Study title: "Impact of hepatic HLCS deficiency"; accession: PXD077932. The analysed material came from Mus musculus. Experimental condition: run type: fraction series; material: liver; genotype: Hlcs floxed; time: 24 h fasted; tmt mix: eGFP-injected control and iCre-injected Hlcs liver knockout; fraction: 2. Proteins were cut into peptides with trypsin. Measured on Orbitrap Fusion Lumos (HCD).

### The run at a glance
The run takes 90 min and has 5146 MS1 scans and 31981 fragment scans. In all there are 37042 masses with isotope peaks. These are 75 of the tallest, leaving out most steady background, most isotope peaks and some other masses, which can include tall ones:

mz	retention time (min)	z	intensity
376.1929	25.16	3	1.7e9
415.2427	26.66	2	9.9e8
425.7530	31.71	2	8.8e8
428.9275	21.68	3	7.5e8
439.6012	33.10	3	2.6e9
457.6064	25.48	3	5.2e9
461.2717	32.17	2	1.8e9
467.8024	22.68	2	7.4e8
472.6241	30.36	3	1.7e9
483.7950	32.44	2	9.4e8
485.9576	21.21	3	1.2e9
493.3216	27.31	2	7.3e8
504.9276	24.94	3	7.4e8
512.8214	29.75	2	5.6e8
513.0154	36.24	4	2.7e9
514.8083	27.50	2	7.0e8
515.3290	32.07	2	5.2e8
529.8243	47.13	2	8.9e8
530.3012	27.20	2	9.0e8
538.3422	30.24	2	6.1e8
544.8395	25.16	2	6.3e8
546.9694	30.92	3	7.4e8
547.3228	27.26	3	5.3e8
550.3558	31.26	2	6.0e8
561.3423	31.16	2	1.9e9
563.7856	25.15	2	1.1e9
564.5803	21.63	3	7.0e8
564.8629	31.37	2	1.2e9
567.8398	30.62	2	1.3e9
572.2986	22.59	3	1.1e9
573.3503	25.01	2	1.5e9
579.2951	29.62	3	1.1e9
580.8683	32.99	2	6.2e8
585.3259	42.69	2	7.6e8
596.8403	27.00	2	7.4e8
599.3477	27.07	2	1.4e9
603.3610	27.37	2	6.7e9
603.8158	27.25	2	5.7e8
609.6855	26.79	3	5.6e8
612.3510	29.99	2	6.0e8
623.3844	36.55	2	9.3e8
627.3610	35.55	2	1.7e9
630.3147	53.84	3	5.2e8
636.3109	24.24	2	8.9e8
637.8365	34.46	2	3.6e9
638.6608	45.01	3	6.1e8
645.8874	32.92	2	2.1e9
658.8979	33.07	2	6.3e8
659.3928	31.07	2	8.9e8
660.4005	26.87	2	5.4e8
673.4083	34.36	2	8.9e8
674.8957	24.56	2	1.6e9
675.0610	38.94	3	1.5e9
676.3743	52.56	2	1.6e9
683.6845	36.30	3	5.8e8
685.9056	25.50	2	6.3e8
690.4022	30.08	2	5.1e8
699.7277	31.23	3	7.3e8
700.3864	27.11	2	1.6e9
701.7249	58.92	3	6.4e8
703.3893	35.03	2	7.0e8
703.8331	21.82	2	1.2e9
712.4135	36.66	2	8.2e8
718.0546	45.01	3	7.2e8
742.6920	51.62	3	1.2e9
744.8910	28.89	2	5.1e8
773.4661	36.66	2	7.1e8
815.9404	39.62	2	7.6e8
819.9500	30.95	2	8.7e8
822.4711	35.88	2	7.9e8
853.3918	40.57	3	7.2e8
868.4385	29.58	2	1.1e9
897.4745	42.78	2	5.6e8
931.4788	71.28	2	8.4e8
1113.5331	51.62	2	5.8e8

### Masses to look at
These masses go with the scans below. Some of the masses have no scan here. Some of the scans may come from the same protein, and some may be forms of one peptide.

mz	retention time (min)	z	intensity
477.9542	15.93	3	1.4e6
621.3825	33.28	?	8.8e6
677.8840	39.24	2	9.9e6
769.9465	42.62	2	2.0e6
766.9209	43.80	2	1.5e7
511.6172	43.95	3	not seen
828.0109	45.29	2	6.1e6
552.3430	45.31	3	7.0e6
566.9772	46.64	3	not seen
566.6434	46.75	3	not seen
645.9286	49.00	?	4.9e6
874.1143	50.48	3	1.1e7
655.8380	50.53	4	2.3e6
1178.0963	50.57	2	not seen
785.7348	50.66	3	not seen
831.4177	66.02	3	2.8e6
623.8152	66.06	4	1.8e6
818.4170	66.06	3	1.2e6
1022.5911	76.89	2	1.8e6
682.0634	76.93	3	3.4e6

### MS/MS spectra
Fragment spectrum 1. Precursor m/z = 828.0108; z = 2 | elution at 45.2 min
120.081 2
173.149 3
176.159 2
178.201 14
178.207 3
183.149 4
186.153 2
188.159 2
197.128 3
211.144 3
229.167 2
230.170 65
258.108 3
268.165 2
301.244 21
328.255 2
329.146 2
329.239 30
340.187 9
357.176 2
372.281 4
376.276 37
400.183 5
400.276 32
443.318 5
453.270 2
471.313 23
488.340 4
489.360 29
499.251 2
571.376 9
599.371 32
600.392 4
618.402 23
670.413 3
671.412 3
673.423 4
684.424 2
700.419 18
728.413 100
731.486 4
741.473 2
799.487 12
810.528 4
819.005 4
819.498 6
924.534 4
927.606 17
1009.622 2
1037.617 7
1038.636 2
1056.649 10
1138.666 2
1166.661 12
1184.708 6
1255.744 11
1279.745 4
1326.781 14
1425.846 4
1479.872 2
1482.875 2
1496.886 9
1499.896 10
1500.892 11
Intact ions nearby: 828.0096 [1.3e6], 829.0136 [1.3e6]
Possible identities:
1. (+229.16)-VAAQEVPIEIK(+229.16) (0.99)
Peak identities: 376.276: y1 +K(+229.16), 489.360: y2 +I, 618.402: y3 +E, 731.486: y4 +I, 927.606: y6 +VP, 1056.649: y7 +E, 1184.708: y8 +Q, 1255.744: y9 +A, 1326.781: y10 +A, 329.239: b1 +(+229.16)-V, 400.276: b2 +A, 471.313: b3 +A, 599.371: b4 +Q, 728.413: b5 +E, 924.534: b7 +VP, 1037.617: b8 +I, 1166.661: b9 +E, 1279.745: b10 +I, 600.392: y3-H2O, 810.528: y5-H2O, 1038.636: y7-H2O, 301.244: a1, 372.281: a2, 443.318: a3, 571.376: a4, 700.419: a5, 1009.622: a8, 1138.666: a9, 819.005: parent-H2O²⁺, 819.498: parent-NH3²⁺, 183.149: PI-CO internal, 197.128: VP internal, 211.144: PI internal, 258.108: QE internal, 329.146: AQE internal, 340.187: PIE internal, 357.176: QEV internal, 400.183: AAQE internal, 453.270: PIEI internal, 230.170: whole tag

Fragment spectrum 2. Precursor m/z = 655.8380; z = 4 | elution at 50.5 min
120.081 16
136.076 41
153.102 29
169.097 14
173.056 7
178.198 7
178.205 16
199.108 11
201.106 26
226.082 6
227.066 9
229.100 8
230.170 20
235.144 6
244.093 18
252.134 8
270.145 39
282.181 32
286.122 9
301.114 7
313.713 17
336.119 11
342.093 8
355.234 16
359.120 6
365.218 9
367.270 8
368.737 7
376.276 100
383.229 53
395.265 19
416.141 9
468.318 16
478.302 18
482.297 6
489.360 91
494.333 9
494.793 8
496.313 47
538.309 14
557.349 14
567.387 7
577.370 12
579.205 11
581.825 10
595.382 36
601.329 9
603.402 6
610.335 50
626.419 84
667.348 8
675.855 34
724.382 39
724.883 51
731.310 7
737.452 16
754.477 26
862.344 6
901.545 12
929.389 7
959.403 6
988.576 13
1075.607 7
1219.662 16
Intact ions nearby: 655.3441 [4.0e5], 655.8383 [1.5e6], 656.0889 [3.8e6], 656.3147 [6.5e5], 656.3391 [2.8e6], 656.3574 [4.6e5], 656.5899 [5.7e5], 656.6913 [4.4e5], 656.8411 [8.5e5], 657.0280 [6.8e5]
Possible identities:
1. TPALIVYGDQDPMGSSSFQHLK(+229.16) (0.99)
Peak identities: 376.276: y1 +K(+229.16), 489.360: y2 +L, 626.419: y3 +H, 313.713: y3²⁺, 754.477: y4 +Q, 901.545: y5 +F, 988.576: y6 +S, 494.793: y6²⁺, 1075.607: y7 +S, 538.309: y7²⁺, 581.825: y8²⁺ +S, 1219.662: y9 +G, 610.335: y9²⁺, 675.855: y10²⁺ +M, 724.382: y11²⁺ +P, 199.108: b2 +TP, 270.145: b3 +A, 383.229: b4 +L, 496.313: b5 +I, 595.382: b6 +V, 737.452: y4-NH3, 601.329: y9-H2O²⁺, 667.348: y10-NH3²⁺, 252.134: b3-H2O, 365.218: b4-H2O, 478.302: b5-H2O, 577.370: b6-H2O, 355.234: a4, 468.318: a5, 567.387: a6, 169.097: PA internal, 173.056: GD internal, 201.106: PM-CO internal, 229.100: PM internal, 244.093: DQ internal, 282.181: PAL internal, 286.122: PMG internal, 301.114: GDQ internal, 336.119: YGD internal, 359.120: DQD internal, 395.265: PALI internal, 416.141: GDQD internal, 494.333: PALIV internal, 120.081: immonium F, 136.076: immonium Y, 230.170: whole tag, 724.883: y11²⁺ 13C

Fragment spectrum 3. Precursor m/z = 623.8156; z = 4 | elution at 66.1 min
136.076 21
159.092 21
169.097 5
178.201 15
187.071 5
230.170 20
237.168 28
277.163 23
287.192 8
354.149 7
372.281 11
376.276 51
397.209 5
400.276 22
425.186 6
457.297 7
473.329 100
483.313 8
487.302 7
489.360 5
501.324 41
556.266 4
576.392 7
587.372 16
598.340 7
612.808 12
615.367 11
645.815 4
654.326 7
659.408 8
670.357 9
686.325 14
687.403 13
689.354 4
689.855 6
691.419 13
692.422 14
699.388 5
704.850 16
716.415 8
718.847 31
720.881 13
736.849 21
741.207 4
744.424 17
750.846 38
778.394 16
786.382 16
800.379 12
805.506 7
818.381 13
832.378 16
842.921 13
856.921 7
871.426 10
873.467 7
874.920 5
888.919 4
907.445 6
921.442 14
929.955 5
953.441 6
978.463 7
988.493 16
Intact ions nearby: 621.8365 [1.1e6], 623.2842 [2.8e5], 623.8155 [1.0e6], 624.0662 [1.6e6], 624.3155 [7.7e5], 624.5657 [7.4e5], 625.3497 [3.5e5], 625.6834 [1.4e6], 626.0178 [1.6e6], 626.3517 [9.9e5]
Possible identities:
1. (+229.16)-GITWGEDTLM(+15.99)EYLENPK(+229.16) and a sodium ion in place of a proton (+21.982 Da), position not fixed by the fragments (0.90)
Peak identities: 376.276: y1 +K(+229.16), 473.329: y2 +P, 237.168: y2²⁺, 587.372: y3 +N, 716.415: y4 +E, 645.815: y8²⁺, 874.920: y12²⁺, 287.192: b1 +(+229.16)-G, 400.276: b2 +I, 501.324: b3 +T, 687.403: b4 +W, 744.424: b5 +G, 873.467: b6 +E, 988.493: b7 +D, 699.388: y4-NH3, 842.921: y12-CH4SO²⁺, 483.313: b3-H2O, 372.281: a2, 659.408: a4, 187.071: GE internal, 136.076: immonium Y, 159.092: immonium W, 230.170: whole tag

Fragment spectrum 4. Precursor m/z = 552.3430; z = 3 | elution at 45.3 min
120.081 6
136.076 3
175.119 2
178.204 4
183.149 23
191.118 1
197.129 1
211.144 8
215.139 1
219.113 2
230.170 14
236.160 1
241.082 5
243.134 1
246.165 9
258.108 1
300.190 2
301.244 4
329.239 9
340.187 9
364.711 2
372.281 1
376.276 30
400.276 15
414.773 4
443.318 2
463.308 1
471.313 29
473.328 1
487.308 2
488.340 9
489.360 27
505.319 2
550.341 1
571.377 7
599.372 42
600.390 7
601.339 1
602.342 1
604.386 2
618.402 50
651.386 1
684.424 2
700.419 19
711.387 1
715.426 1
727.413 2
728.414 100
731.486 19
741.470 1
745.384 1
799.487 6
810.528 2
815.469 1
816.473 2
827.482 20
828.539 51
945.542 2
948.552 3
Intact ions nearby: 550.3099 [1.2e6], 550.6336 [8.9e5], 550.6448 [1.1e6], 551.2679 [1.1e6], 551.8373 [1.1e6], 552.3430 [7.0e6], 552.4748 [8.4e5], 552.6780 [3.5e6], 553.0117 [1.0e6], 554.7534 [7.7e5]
The same neutral mass as scan 1, at another charge and at about the same time. The peaks in common include that scan's b2, b3, b4, b5, y1, y2, y3 and y4.
Possible identities:
1. (+229.16)-VAAQEVPIEIK(+229.16) (0.99)
Peak identities: 376.276: y1 +K(+229.16), 489.360: y2 +I, 618.402: y3 +E, 731.486: y4 +I, 828.539: y5 +P, 414.773: y5²⁺, 329.239: b1 +(+229.16)-V, 400.276: b2 +A, 471.313: b3 +A, 599.372: b4 +Q, 728.414: b5 +E, 827.482: b6 +V, 600.390: y3-H2O, 810.528: y5-H2O, 711.387: b5-NH3, 301.244: a1, 372.281: a2, 443.318: a3, 571.377: a4, 700.419: a5, 799.487: a6, 183.149: PI-CO internal, 197.129: VP internal, 211.144: PI internal, 215.139: IE-CO internal, 243.134: IE internal, 258.108: QE internal, 340.187: PIE internal, 230.170: whole tag

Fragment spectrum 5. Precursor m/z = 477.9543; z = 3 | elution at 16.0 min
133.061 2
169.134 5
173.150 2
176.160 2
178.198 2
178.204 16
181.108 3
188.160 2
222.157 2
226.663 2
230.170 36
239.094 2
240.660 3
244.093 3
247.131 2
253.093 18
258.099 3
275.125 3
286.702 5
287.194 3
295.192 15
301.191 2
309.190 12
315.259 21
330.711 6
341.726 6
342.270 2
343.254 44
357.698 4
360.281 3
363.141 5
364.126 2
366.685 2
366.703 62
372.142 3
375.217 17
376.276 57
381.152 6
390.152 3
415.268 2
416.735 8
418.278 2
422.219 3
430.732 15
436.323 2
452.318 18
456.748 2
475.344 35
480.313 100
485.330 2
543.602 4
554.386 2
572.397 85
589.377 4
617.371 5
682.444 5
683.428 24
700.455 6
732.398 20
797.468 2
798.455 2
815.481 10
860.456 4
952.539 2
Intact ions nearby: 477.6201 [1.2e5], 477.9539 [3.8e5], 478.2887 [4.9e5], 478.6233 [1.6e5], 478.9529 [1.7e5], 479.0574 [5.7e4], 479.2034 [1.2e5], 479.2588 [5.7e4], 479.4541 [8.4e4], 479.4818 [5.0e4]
Possible identities:
1. (+229.16)-IHHDQPVK(+229.16) (0.99)
Peak identities: 376.276: y1 +K(+229.16), 475.344: y2 +V, 572.397: y3 +P, 286.702: y3²⁺, 700.455: y4 +Q, 815.481: y5 +D, 952.539: y6 +H, 343.254: b1 +(+229.16)-I, 480.313: b2 +H, 240.660: b2²⁺, 617.371: b3 +H, 309.190: b3²⁺, 732.398: b4 +D, 366.703: b4²⁺, 860.456: b5 +Q, 430.732: b5²⁺, 554.386: y3-H2O, 682.444: y4-H2O, 683.428: y4-NH3, 797.468: y5-H2O, 798.455: y5-NH3, 357.698: b4-H2O²⁺, 422.219: b5-NH3²⁺, 315.259: a1, 452.318: a2, 589.377: a3, 244.093: DQ internal, 247.131: HH-CO internal, 253.093: HD internal, 275.125: HH internal, 381.152: HDQ internal, 390.152: HHD internal, 230.170: whole tag

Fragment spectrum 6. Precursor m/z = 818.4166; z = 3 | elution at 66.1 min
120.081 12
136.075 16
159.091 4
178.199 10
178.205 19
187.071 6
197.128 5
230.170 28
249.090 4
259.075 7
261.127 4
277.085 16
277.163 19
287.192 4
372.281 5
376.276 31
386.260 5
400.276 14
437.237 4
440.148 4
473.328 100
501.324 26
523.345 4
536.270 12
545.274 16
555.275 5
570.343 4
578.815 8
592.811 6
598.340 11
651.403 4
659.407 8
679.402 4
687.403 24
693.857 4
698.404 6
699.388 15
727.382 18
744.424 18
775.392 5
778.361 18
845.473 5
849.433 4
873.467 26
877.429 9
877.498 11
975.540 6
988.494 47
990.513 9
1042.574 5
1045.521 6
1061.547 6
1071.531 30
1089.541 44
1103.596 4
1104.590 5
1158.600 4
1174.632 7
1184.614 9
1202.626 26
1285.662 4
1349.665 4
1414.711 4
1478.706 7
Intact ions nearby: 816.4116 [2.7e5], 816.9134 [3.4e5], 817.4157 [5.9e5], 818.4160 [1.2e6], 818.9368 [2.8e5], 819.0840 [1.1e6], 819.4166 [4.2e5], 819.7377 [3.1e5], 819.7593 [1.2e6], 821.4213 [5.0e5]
Against scan 3, the neutral mass is about 39.01 Da lighter. Shared peaks include that scan's b2, b3, b4, b5, b6, b7, y1 and y2.
Possible identities:
1. (+229.16)-GITWGEDTLM(+15.99)EYLEN(-17.03)PK(+229.16) (0.75)
Peak identities: 376.276: y1 +K(+229.16), 473.328: y2 +P, 570.343: y3 +N(-17.03), 699.388: y4 +E, 975.540: y6 +YL, 287.192: b1 +(+229.16)-G, 400.276: b2 +I, 501.324: b3 +T, 687.403: b4 +W, 744.424: b5 +G, 873.467: b6 +E, 988.494: b7 +D, 1089.541: b8 +T, 1202.626: b9 +L, 1349.665: b10 +M(+15.99), 1478.706: b11 +E, 277.163: y3-NH3²⁺, 1071.531: b8-H2O, 1184.614: b9-H2O, 1285.662: b10-CH4SO, 1414.711: b11-CH4SO, 372.281: a2, 659.407: a4, 845.473: a6, 1061.547: a8, 1174.632: a9, 187.071: GE internal, 249.090: M(+15.99)E-CO internal, 259.075: M(+15.99)E-H2O internal, 261.127: LM(+15.99) internal, 277.085: M(+15.99)E internal, 440.148: M(+15.99)EY internal, 136.075: immonium Y, 159.091: immonium W, 230.170: whole tag

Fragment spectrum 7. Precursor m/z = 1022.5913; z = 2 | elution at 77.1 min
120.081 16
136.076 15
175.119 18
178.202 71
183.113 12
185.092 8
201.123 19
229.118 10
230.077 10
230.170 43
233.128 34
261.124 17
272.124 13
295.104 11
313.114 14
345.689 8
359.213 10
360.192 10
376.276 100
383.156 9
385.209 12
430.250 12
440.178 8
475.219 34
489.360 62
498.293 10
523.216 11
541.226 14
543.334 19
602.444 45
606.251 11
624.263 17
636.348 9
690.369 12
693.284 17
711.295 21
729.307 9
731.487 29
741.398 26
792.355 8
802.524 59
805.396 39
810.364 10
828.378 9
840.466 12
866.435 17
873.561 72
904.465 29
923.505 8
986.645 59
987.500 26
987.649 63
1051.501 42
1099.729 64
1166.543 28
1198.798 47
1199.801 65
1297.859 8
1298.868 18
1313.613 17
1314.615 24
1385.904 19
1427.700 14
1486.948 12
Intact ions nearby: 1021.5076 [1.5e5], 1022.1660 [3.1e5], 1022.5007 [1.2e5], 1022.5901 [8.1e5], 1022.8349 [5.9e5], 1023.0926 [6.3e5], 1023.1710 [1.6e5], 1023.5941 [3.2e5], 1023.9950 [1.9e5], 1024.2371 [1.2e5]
Possible identities:
1. EVGDGTTSVVIIAAELLK(+229.16) (0.99)
Peak identities: 376.276: y1 +K(+229.16), 489.360: y2 +L, 602.444: y3 +L, 731.487: y4 +E, 802.524: y5 +A, 873.561: y6 +A, 986.645: y7 +I, 1099.729: y8 +I, 1198.798: y9 +V, 1297.859: y10 +V, 229.118: b2 +EV, 383.156: b4-H2O, 440.178: b5-H2O, 541.226: b6-H2O, 729.307: b8-H2O, 828.378: b9-H2O, 201.123: a2, 230.077: GDG internal, 272.124: VGD internal, 385.209: IAAE internal, 230.170: whole tag, 987.649: y7 13C, 1199.801: y9 13C

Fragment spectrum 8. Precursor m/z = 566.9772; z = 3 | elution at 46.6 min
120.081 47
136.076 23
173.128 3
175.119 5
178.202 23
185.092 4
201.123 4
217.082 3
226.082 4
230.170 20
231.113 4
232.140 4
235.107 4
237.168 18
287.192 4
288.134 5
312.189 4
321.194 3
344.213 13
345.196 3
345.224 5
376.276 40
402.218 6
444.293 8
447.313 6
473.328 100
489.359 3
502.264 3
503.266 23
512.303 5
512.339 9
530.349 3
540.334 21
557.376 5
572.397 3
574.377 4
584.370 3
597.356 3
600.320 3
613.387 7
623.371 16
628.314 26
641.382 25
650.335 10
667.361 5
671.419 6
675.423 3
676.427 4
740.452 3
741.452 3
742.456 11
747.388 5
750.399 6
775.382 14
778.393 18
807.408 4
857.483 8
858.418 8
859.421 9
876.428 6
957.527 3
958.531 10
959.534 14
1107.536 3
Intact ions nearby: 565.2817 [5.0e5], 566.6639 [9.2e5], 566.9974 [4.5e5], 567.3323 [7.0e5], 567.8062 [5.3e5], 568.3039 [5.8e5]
Possible identities:
1. (+229.16)-DGPEFTFTTPK(+229.16) at M+1 (0.99)
Peak identities: 376.276: y1 +K(+229.16), 473.328: y2 +P, 237.168: y2²⁺, 574.377: y3 +T, 675.423: y4 +T, 345.196: b1 +(+229.16)-D, 402.218: b2 +G, 628.314: b4 +PE, 775.382: b5 +F, 876.428: b6 +T, 858.418: b6-H2O, 600.320: a4, 747.388: a5, 120.081: immonium F, 230.170: whole tag, 676.427: y4 13C, 859.421: b6-H2O 13C

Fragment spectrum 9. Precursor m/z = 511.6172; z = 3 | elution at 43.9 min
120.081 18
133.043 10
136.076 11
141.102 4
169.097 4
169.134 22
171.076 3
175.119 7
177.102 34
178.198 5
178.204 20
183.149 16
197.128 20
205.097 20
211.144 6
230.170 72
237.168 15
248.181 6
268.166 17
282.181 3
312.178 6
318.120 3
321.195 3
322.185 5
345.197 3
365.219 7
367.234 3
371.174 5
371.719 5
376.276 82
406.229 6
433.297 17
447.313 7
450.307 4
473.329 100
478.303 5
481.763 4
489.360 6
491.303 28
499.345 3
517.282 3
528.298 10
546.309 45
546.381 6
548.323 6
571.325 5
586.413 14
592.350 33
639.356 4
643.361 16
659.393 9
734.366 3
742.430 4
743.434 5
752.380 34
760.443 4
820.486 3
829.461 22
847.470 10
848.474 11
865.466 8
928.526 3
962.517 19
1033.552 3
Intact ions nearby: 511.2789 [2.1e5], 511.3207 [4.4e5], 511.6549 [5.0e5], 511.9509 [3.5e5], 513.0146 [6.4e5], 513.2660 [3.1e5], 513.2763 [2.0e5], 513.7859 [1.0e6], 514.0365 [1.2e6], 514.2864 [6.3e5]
Possible identities:
1. GFVPVAPIC(+57.02)TDK(+229.16) (0.99)
Peak identities: 376.276: y1 +K(+229.16), 491.303: y2 +D, 592.350: y3 +T, 752.380: y4 +C(+57.02), 865.466: y5 +I, 962.517: y6 +P, 481.763: y6²⁺, 1033.552: y7 +A, 517.282: y7²⁺, 205.097: b2 +GF, 571.325: b6, 734.366: y4-H2O, 177.102: a2, 268.166: PVA internal, 282.181: API internal, 365.219: PVAP internal, 367.234: VPVA internal, 371.174: PIC(+57.02) internal, 478.303: PVAPI internal, 120.081: immonium F, 133.043: immonium C(cam), 230.170: whole tag

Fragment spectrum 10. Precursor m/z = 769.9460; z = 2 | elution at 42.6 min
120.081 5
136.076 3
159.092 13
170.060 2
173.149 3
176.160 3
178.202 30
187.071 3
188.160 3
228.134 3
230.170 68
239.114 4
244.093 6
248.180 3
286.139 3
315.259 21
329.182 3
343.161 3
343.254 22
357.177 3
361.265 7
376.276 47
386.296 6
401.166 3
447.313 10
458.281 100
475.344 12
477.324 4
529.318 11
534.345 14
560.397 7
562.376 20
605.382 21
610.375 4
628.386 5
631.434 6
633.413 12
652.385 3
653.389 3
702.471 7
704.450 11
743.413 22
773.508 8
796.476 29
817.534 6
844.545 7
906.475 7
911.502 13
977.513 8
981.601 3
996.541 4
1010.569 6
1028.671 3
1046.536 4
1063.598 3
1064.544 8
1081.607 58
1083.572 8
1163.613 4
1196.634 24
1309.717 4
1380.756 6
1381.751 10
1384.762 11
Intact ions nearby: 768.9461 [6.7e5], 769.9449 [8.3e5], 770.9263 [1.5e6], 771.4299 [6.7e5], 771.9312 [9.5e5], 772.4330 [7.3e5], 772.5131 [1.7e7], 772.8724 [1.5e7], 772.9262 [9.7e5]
Possible identities:
1. (+229.16)-IN(+0.98)AVDYASVK(+229.16) (0.99)
Peak identities: 376.276: y1 +K(+229.16), 475.344: y2 +V, 562.376: y3 +S, 633.413: y4 +A, 796.476: y5 +Y, 911.502: y6 +D, 1010.569: y7 +V, 1081.607: y8 +A, 1196.634: y9 +N(+0.98), 343.254: b1 +(+229.16)-I, 458.281: b2 +N(+0.98), 529.318: b3 +A, 628.386: b4 +V, 743.413: b5 +D, 906.475: b6 +Y, 977.513: b7 +A, 1064.544: b8 +S, 1163.613: b9 +V, 1063.598: y8-H2O, 610.375: b4-H2O, 1046.536: b8-H2O, 315.259: a1, 187.071: N(+0.98)A internal, 286.139: N(+0.98)AV internal, 401.166: N(+0.98)AVD internal, 136.076: immonium Y, 230.170: whole tag

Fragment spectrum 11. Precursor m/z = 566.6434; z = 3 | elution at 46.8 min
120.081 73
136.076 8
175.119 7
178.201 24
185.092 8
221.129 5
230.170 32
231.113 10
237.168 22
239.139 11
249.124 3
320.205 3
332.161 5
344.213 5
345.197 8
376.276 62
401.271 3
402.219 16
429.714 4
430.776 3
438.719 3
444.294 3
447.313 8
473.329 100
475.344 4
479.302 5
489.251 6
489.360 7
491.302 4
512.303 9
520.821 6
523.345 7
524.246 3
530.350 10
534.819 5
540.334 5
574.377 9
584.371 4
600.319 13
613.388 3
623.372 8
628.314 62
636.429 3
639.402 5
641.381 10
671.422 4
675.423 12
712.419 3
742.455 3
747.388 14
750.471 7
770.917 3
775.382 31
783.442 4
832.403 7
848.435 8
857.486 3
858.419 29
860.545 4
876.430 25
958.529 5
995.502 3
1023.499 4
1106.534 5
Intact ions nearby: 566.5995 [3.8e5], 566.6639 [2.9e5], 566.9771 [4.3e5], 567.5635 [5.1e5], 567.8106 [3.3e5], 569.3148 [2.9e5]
Possible identities:
1. (+229.16)-DGPEFTFTTPK(+229.16) (0.99)
Peak identities: 376.276: y1 +K(+229.16), 473.329: y2 +P, 237.168: y2²⁺, 574.377: y3 +T, 675.423: y4 +T, 345.197: b1 +(+229.16)-D, 402.219: b2 +G, 628.314: b4 +PE, 775.382: b5 +F, 876.430: b6 +T, 1023.499: b7 +F, 858.419: b6-H2O, 1106.534: b8-H2O, 600.319: a4, 747.388: a5, 848.435: a6, 995.502: a7, 221.129: FT-CO internal, 231.113: FT-H2O internal, 249.124: FT internal, 120.081: immonium F, 230.170: whole tag
Looks chimeric with: (+229.16)-GGPVTVTDANLVLGR (3+), giving 175.119: y1, 344.213: b2, 444.294: y4, 540.334: b4, 641.381: b5, 671.422: y6, 742.455: y7, 857.486: y8, 958.529: y9

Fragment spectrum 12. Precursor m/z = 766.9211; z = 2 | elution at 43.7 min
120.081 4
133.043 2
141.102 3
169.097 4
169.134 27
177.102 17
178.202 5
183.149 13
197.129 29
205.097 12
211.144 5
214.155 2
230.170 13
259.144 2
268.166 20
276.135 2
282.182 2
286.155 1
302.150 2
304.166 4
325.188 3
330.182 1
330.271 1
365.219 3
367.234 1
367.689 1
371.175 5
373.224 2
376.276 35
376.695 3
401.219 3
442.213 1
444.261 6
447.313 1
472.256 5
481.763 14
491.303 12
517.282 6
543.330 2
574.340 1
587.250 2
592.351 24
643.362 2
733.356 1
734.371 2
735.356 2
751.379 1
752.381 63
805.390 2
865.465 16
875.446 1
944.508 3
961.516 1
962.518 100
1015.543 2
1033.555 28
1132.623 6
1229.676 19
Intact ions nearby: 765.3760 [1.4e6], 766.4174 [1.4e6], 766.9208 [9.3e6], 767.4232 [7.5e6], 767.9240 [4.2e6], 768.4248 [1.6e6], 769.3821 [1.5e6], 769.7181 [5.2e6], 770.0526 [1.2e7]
Same neutral mass as scan 9, at another charge and at about the same time. The peaks in common include scan 9's y2, y3, y4, y5, y6, y6²⁺, y7 and y7²⁺.
Possible identities:
1. GFVPVAPIC(+57.02)TDK(+229.16) (0.99)
Peak identities: 376.276: y1 +K(+229.16), 491.303: y2 +D, 592.351: y3 +T, 752.381: y4 +C(+57.02), 865.465: y5 +I, 962.518: y6 +P, 481.763: y6²⁺, 1033.555: y7 +A, 517.282: y7²⁺, 1132.623: y8 +V, 1229.676: y9 +P, 205.097: b2 +GF, 304.166: b3 +V, 401.219: b4 +P, 574.340: y3-H2O, 734.371: y4-H2O, 735.356: y4-NH3, 944.508: y6-H2O, 1015.543: y7-H2O, 286.155: b3-H2O, 177.102: a2, 373.224: a4, 141.102: AP-CO internal, 169.097: AP internal, 169.134: VP-CO internal, 183.149: PI-CO internal, 197.129: VP internal, 211.144: PI internal, 268.166: PVA internal, 282.182: API internal, 365.219: PVAP internal, 367.234: VPVA internal, 371.175: PIC(+57.02) internal, 442.213: APIC(+57.02) internal, 587.250: PIC(+57.02)TD internal, 120.081: immonium F, 133.043: immonium C(cam), 230.170: whole tag

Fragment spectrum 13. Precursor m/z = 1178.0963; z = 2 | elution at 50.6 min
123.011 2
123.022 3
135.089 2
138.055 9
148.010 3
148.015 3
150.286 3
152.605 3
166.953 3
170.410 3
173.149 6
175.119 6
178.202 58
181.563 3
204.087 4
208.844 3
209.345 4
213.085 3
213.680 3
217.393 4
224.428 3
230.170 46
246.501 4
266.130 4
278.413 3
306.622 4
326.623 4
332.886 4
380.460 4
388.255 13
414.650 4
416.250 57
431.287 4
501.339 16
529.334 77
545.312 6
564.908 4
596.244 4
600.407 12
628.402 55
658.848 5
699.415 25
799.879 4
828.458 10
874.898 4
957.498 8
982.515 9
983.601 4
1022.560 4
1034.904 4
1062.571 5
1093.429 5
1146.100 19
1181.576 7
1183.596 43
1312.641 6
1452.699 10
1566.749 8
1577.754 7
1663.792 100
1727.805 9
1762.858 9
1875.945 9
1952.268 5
Possible identities:
1. (+229.16)-WIVPGGGM(+15.99)EPEEEPSVAAVR (0.90)
Peak identities: 175.119: y1 +R, 699.415: y7, 828.458: y8 +E, 957.498: y9 +E, 1183.596: y11 +PE, 1312.641: y12 +E, 1727.805: y17, 416.250: b1 +(+229.16)-W, 529.334: b2 +I, 628.402: b3 +V, 1452.699: y14-CH4SO, 1566.749: y16-CH4SO, 1663.792: y17-CH4SO, 1762.858: y18-CH4SO, 1875.945: y19-CH4SO, 388.255: a1, 501.339: a2, 600.407: a3, 1146.100: parent-CH4SO²⁺, 230.170: whole tag

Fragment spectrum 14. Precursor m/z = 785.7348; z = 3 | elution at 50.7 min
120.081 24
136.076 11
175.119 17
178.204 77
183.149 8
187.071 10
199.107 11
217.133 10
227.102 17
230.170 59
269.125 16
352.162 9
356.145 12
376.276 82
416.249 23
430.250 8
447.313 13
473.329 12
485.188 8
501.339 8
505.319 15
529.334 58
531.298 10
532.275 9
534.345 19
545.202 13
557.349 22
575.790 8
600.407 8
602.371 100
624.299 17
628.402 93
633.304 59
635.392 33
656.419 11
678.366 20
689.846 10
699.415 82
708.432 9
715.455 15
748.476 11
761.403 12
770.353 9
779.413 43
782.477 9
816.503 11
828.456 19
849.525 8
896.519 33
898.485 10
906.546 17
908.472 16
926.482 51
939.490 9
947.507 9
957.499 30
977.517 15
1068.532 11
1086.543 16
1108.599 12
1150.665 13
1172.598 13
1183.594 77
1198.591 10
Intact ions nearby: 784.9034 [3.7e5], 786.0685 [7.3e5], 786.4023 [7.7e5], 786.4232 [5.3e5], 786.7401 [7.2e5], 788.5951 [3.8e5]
The same neutral mass as scan 13, at another charge and at about the same time. The peaks in common include that scan's b1, b2, b3, y1, y7, y8, y9 and y11.
Possible identities:
1. (+229.16)-WIVPGGGM(+15.99)EPEEEPSVAAVR (0.99)
Peak identities: 175.119: y1 +R, 699.415: y7, 828.456: y8 +E, 957.499: y9 +E, 1086.543: y10 +E, 1183.594: y11 +P, 416.249: b1 +(+229.16)-W, 529.334: b2 +I, 628.402: b3 +V, 782.477: b5 +PG, 896.519: b7 +GG, 1172.598: b9 +M(+15.99)E, 939.490: y9-H2O, 1068.532: y10-H2O, 1108.599: b9-CH4SO, 501.339: a2, 600.407: a3, 199.107: EP-CO internal, 227.102: EP internal, 269.125: PGGG internal, 356.145: EPE internal, 485.188: EPEE internal, 545.202: PGGGM(+15.99)E internal, 230.170: whole tag

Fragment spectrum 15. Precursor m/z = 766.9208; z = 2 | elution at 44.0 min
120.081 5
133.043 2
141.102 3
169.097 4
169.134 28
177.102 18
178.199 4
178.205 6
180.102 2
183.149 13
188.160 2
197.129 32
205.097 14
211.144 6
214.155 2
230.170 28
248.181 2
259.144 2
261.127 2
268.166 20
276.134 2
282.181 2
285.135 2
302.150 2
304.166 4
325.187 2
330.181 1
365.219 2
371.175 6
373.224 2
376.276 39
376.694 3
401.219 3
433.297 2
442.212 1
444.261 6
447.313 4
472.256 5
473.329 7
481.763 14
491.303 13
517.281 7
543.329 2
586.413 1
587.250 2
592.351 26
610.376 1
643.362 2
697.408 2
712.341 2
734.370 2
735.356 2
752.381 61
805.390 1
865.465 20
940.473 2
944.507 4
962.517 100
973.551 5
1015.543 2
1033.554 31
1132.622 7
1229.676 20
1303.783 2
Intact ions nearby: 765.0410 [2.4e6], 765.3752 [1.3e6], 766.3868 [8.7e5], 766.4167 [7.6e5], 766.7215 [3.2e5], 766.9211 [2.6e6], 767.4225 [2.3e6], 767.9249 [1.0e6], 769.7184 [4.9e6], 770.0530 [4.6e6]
The same precursor as scan 12 and at about the same time. The peaks in common include that scan's y4, y5, y6, y6²⁺, y7, y7²⁺, y8 and y9.
Possible identities:
1. GFVPVAPIC(+57.02)TDK(+229.16) (0.99)
Peak identities: 376.276: y1 +K(+229.16), 491.303: y2 +D, 592.351: y3 +T, 752.381: y4 +C(+57.02), 865.465: y5 +I, 962.517: y6 +P, 481.763: y6²⁺, 1033.554: y7 +A, 517.281: y7²⁺, 1132.622: y8 +V, 1229.676: y9 +P, 205.097: b2 +GF, 304.166: b3 +V, 401.219: b4 +P, 734.370: y4-H2O, 735.356: y4-NH3, 944.507: y6-H2O, 1015.543: y7-H2O, 177.102: a2, 373.224: a4, 141.102: AP-CO internal, 169.097: AP internal, 169.134: VP-CO internal, 183.149: PI-CO internal, 197.129: VP internal, 211.144: PI internal, 268.166: PVA internal, 282.181: API internal, 365.219: PVAP internal, 371.175: PIC(+57.02) internal, 442.212: APIC(+57.02) internal, 587.250: PIC(+57.02)TD internal, 120.081: immonium F, 133.043: immonium C(cam), 230.170: whole tag

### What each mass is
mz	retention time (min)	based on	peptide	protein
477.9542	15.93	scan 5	(+229.16)-IHHDQPVK(+229.16)	Ugt2a3 (or a close relative)
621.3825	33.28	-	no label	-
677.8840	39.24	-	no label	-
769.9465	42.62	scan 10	(+229.16)-IN(+0.98)AVDYASVK(+229.16)	Abhd14b
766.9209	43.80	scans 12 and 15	GFVPVAPIC(+57.02)TDK(+229.16)	Abhd14b
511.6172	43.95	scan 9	GFVPVAPIC(+57.02)TDK(+229.16)	Abhd14b
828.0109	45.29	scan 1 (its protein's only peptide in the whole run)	(+229.16)-VAAQEVPIEIK(+229.16)	Acot8 (rests on one peptide)
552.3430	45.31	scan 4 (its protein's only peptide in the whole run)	(+229.16)-VAAQEVPIEIK(+229.16)	Acot8 (rests on one peptide)
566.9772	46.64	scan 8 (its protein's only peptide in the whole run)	(+229.16)-DGPEFTFTTPK(+229.16) at M+1	Il6st (rests on one peptide)
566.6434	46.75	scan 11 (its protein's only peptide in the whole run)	(+229.16)-DGPEFTFTTPK(+229.16)	Il6st (rests on one peptide)
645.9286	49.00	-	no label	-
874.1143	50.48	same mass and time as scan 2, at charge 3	TPALIVYGDQDPMGSSSFQHLK(+229.16)	Abhd14b
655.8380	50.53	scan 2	TPALIVYGDQDPMGSSSFQHLK(+229.16)	Abhd14b
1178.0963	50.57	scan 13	(+229.16)-WIVPGGGM(+15.99)EPEEEPSVAAVR	Small ribosomal subunit protein eS10 (A0A3B2W864)
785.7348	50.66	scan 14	(+229.16)-WIVPGGGM(+15.99)EPEEEPSVAAVR	Small ribosomal subunit protein eS10 (A0A3B2W864)
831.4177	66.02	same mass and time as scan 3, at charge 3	(+229.16)-GITWGEDTLM(+15.99)EYLENPK(+229.16) and a sodium ion in place of a proton (+21.982 Da), position not fixed by the fragments	Cycs
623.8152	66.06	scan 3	(+229.16)-GITWGEDTLM(+15.99)EYLENPK(+229.16) and a sodium ion in place of a proton (+21.982 Da), position not fixed by the fragments	Cycs
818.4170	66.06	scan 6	(+229.16)-GITWGEDTLM(+15.99)EYLEN(-17.03)PK(+229.16) (uncertain)	Cycs, if the peptide is right
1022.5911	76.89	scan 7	EVGDGTTSVVIIAAELLK(+229.16)	Tcp1
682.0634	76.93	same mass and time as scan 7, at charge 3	EVGDGTTSVVIIAAELLK(+229.16)	Tcp1

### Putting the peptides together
- Scans 2, 9, 10, 12 and 15: 3 peptides of Putative protein-lysine deacylase ABHD14B (Abhd14b, Q8VCR7). These scans cover residues 130-173 of its 210 residues.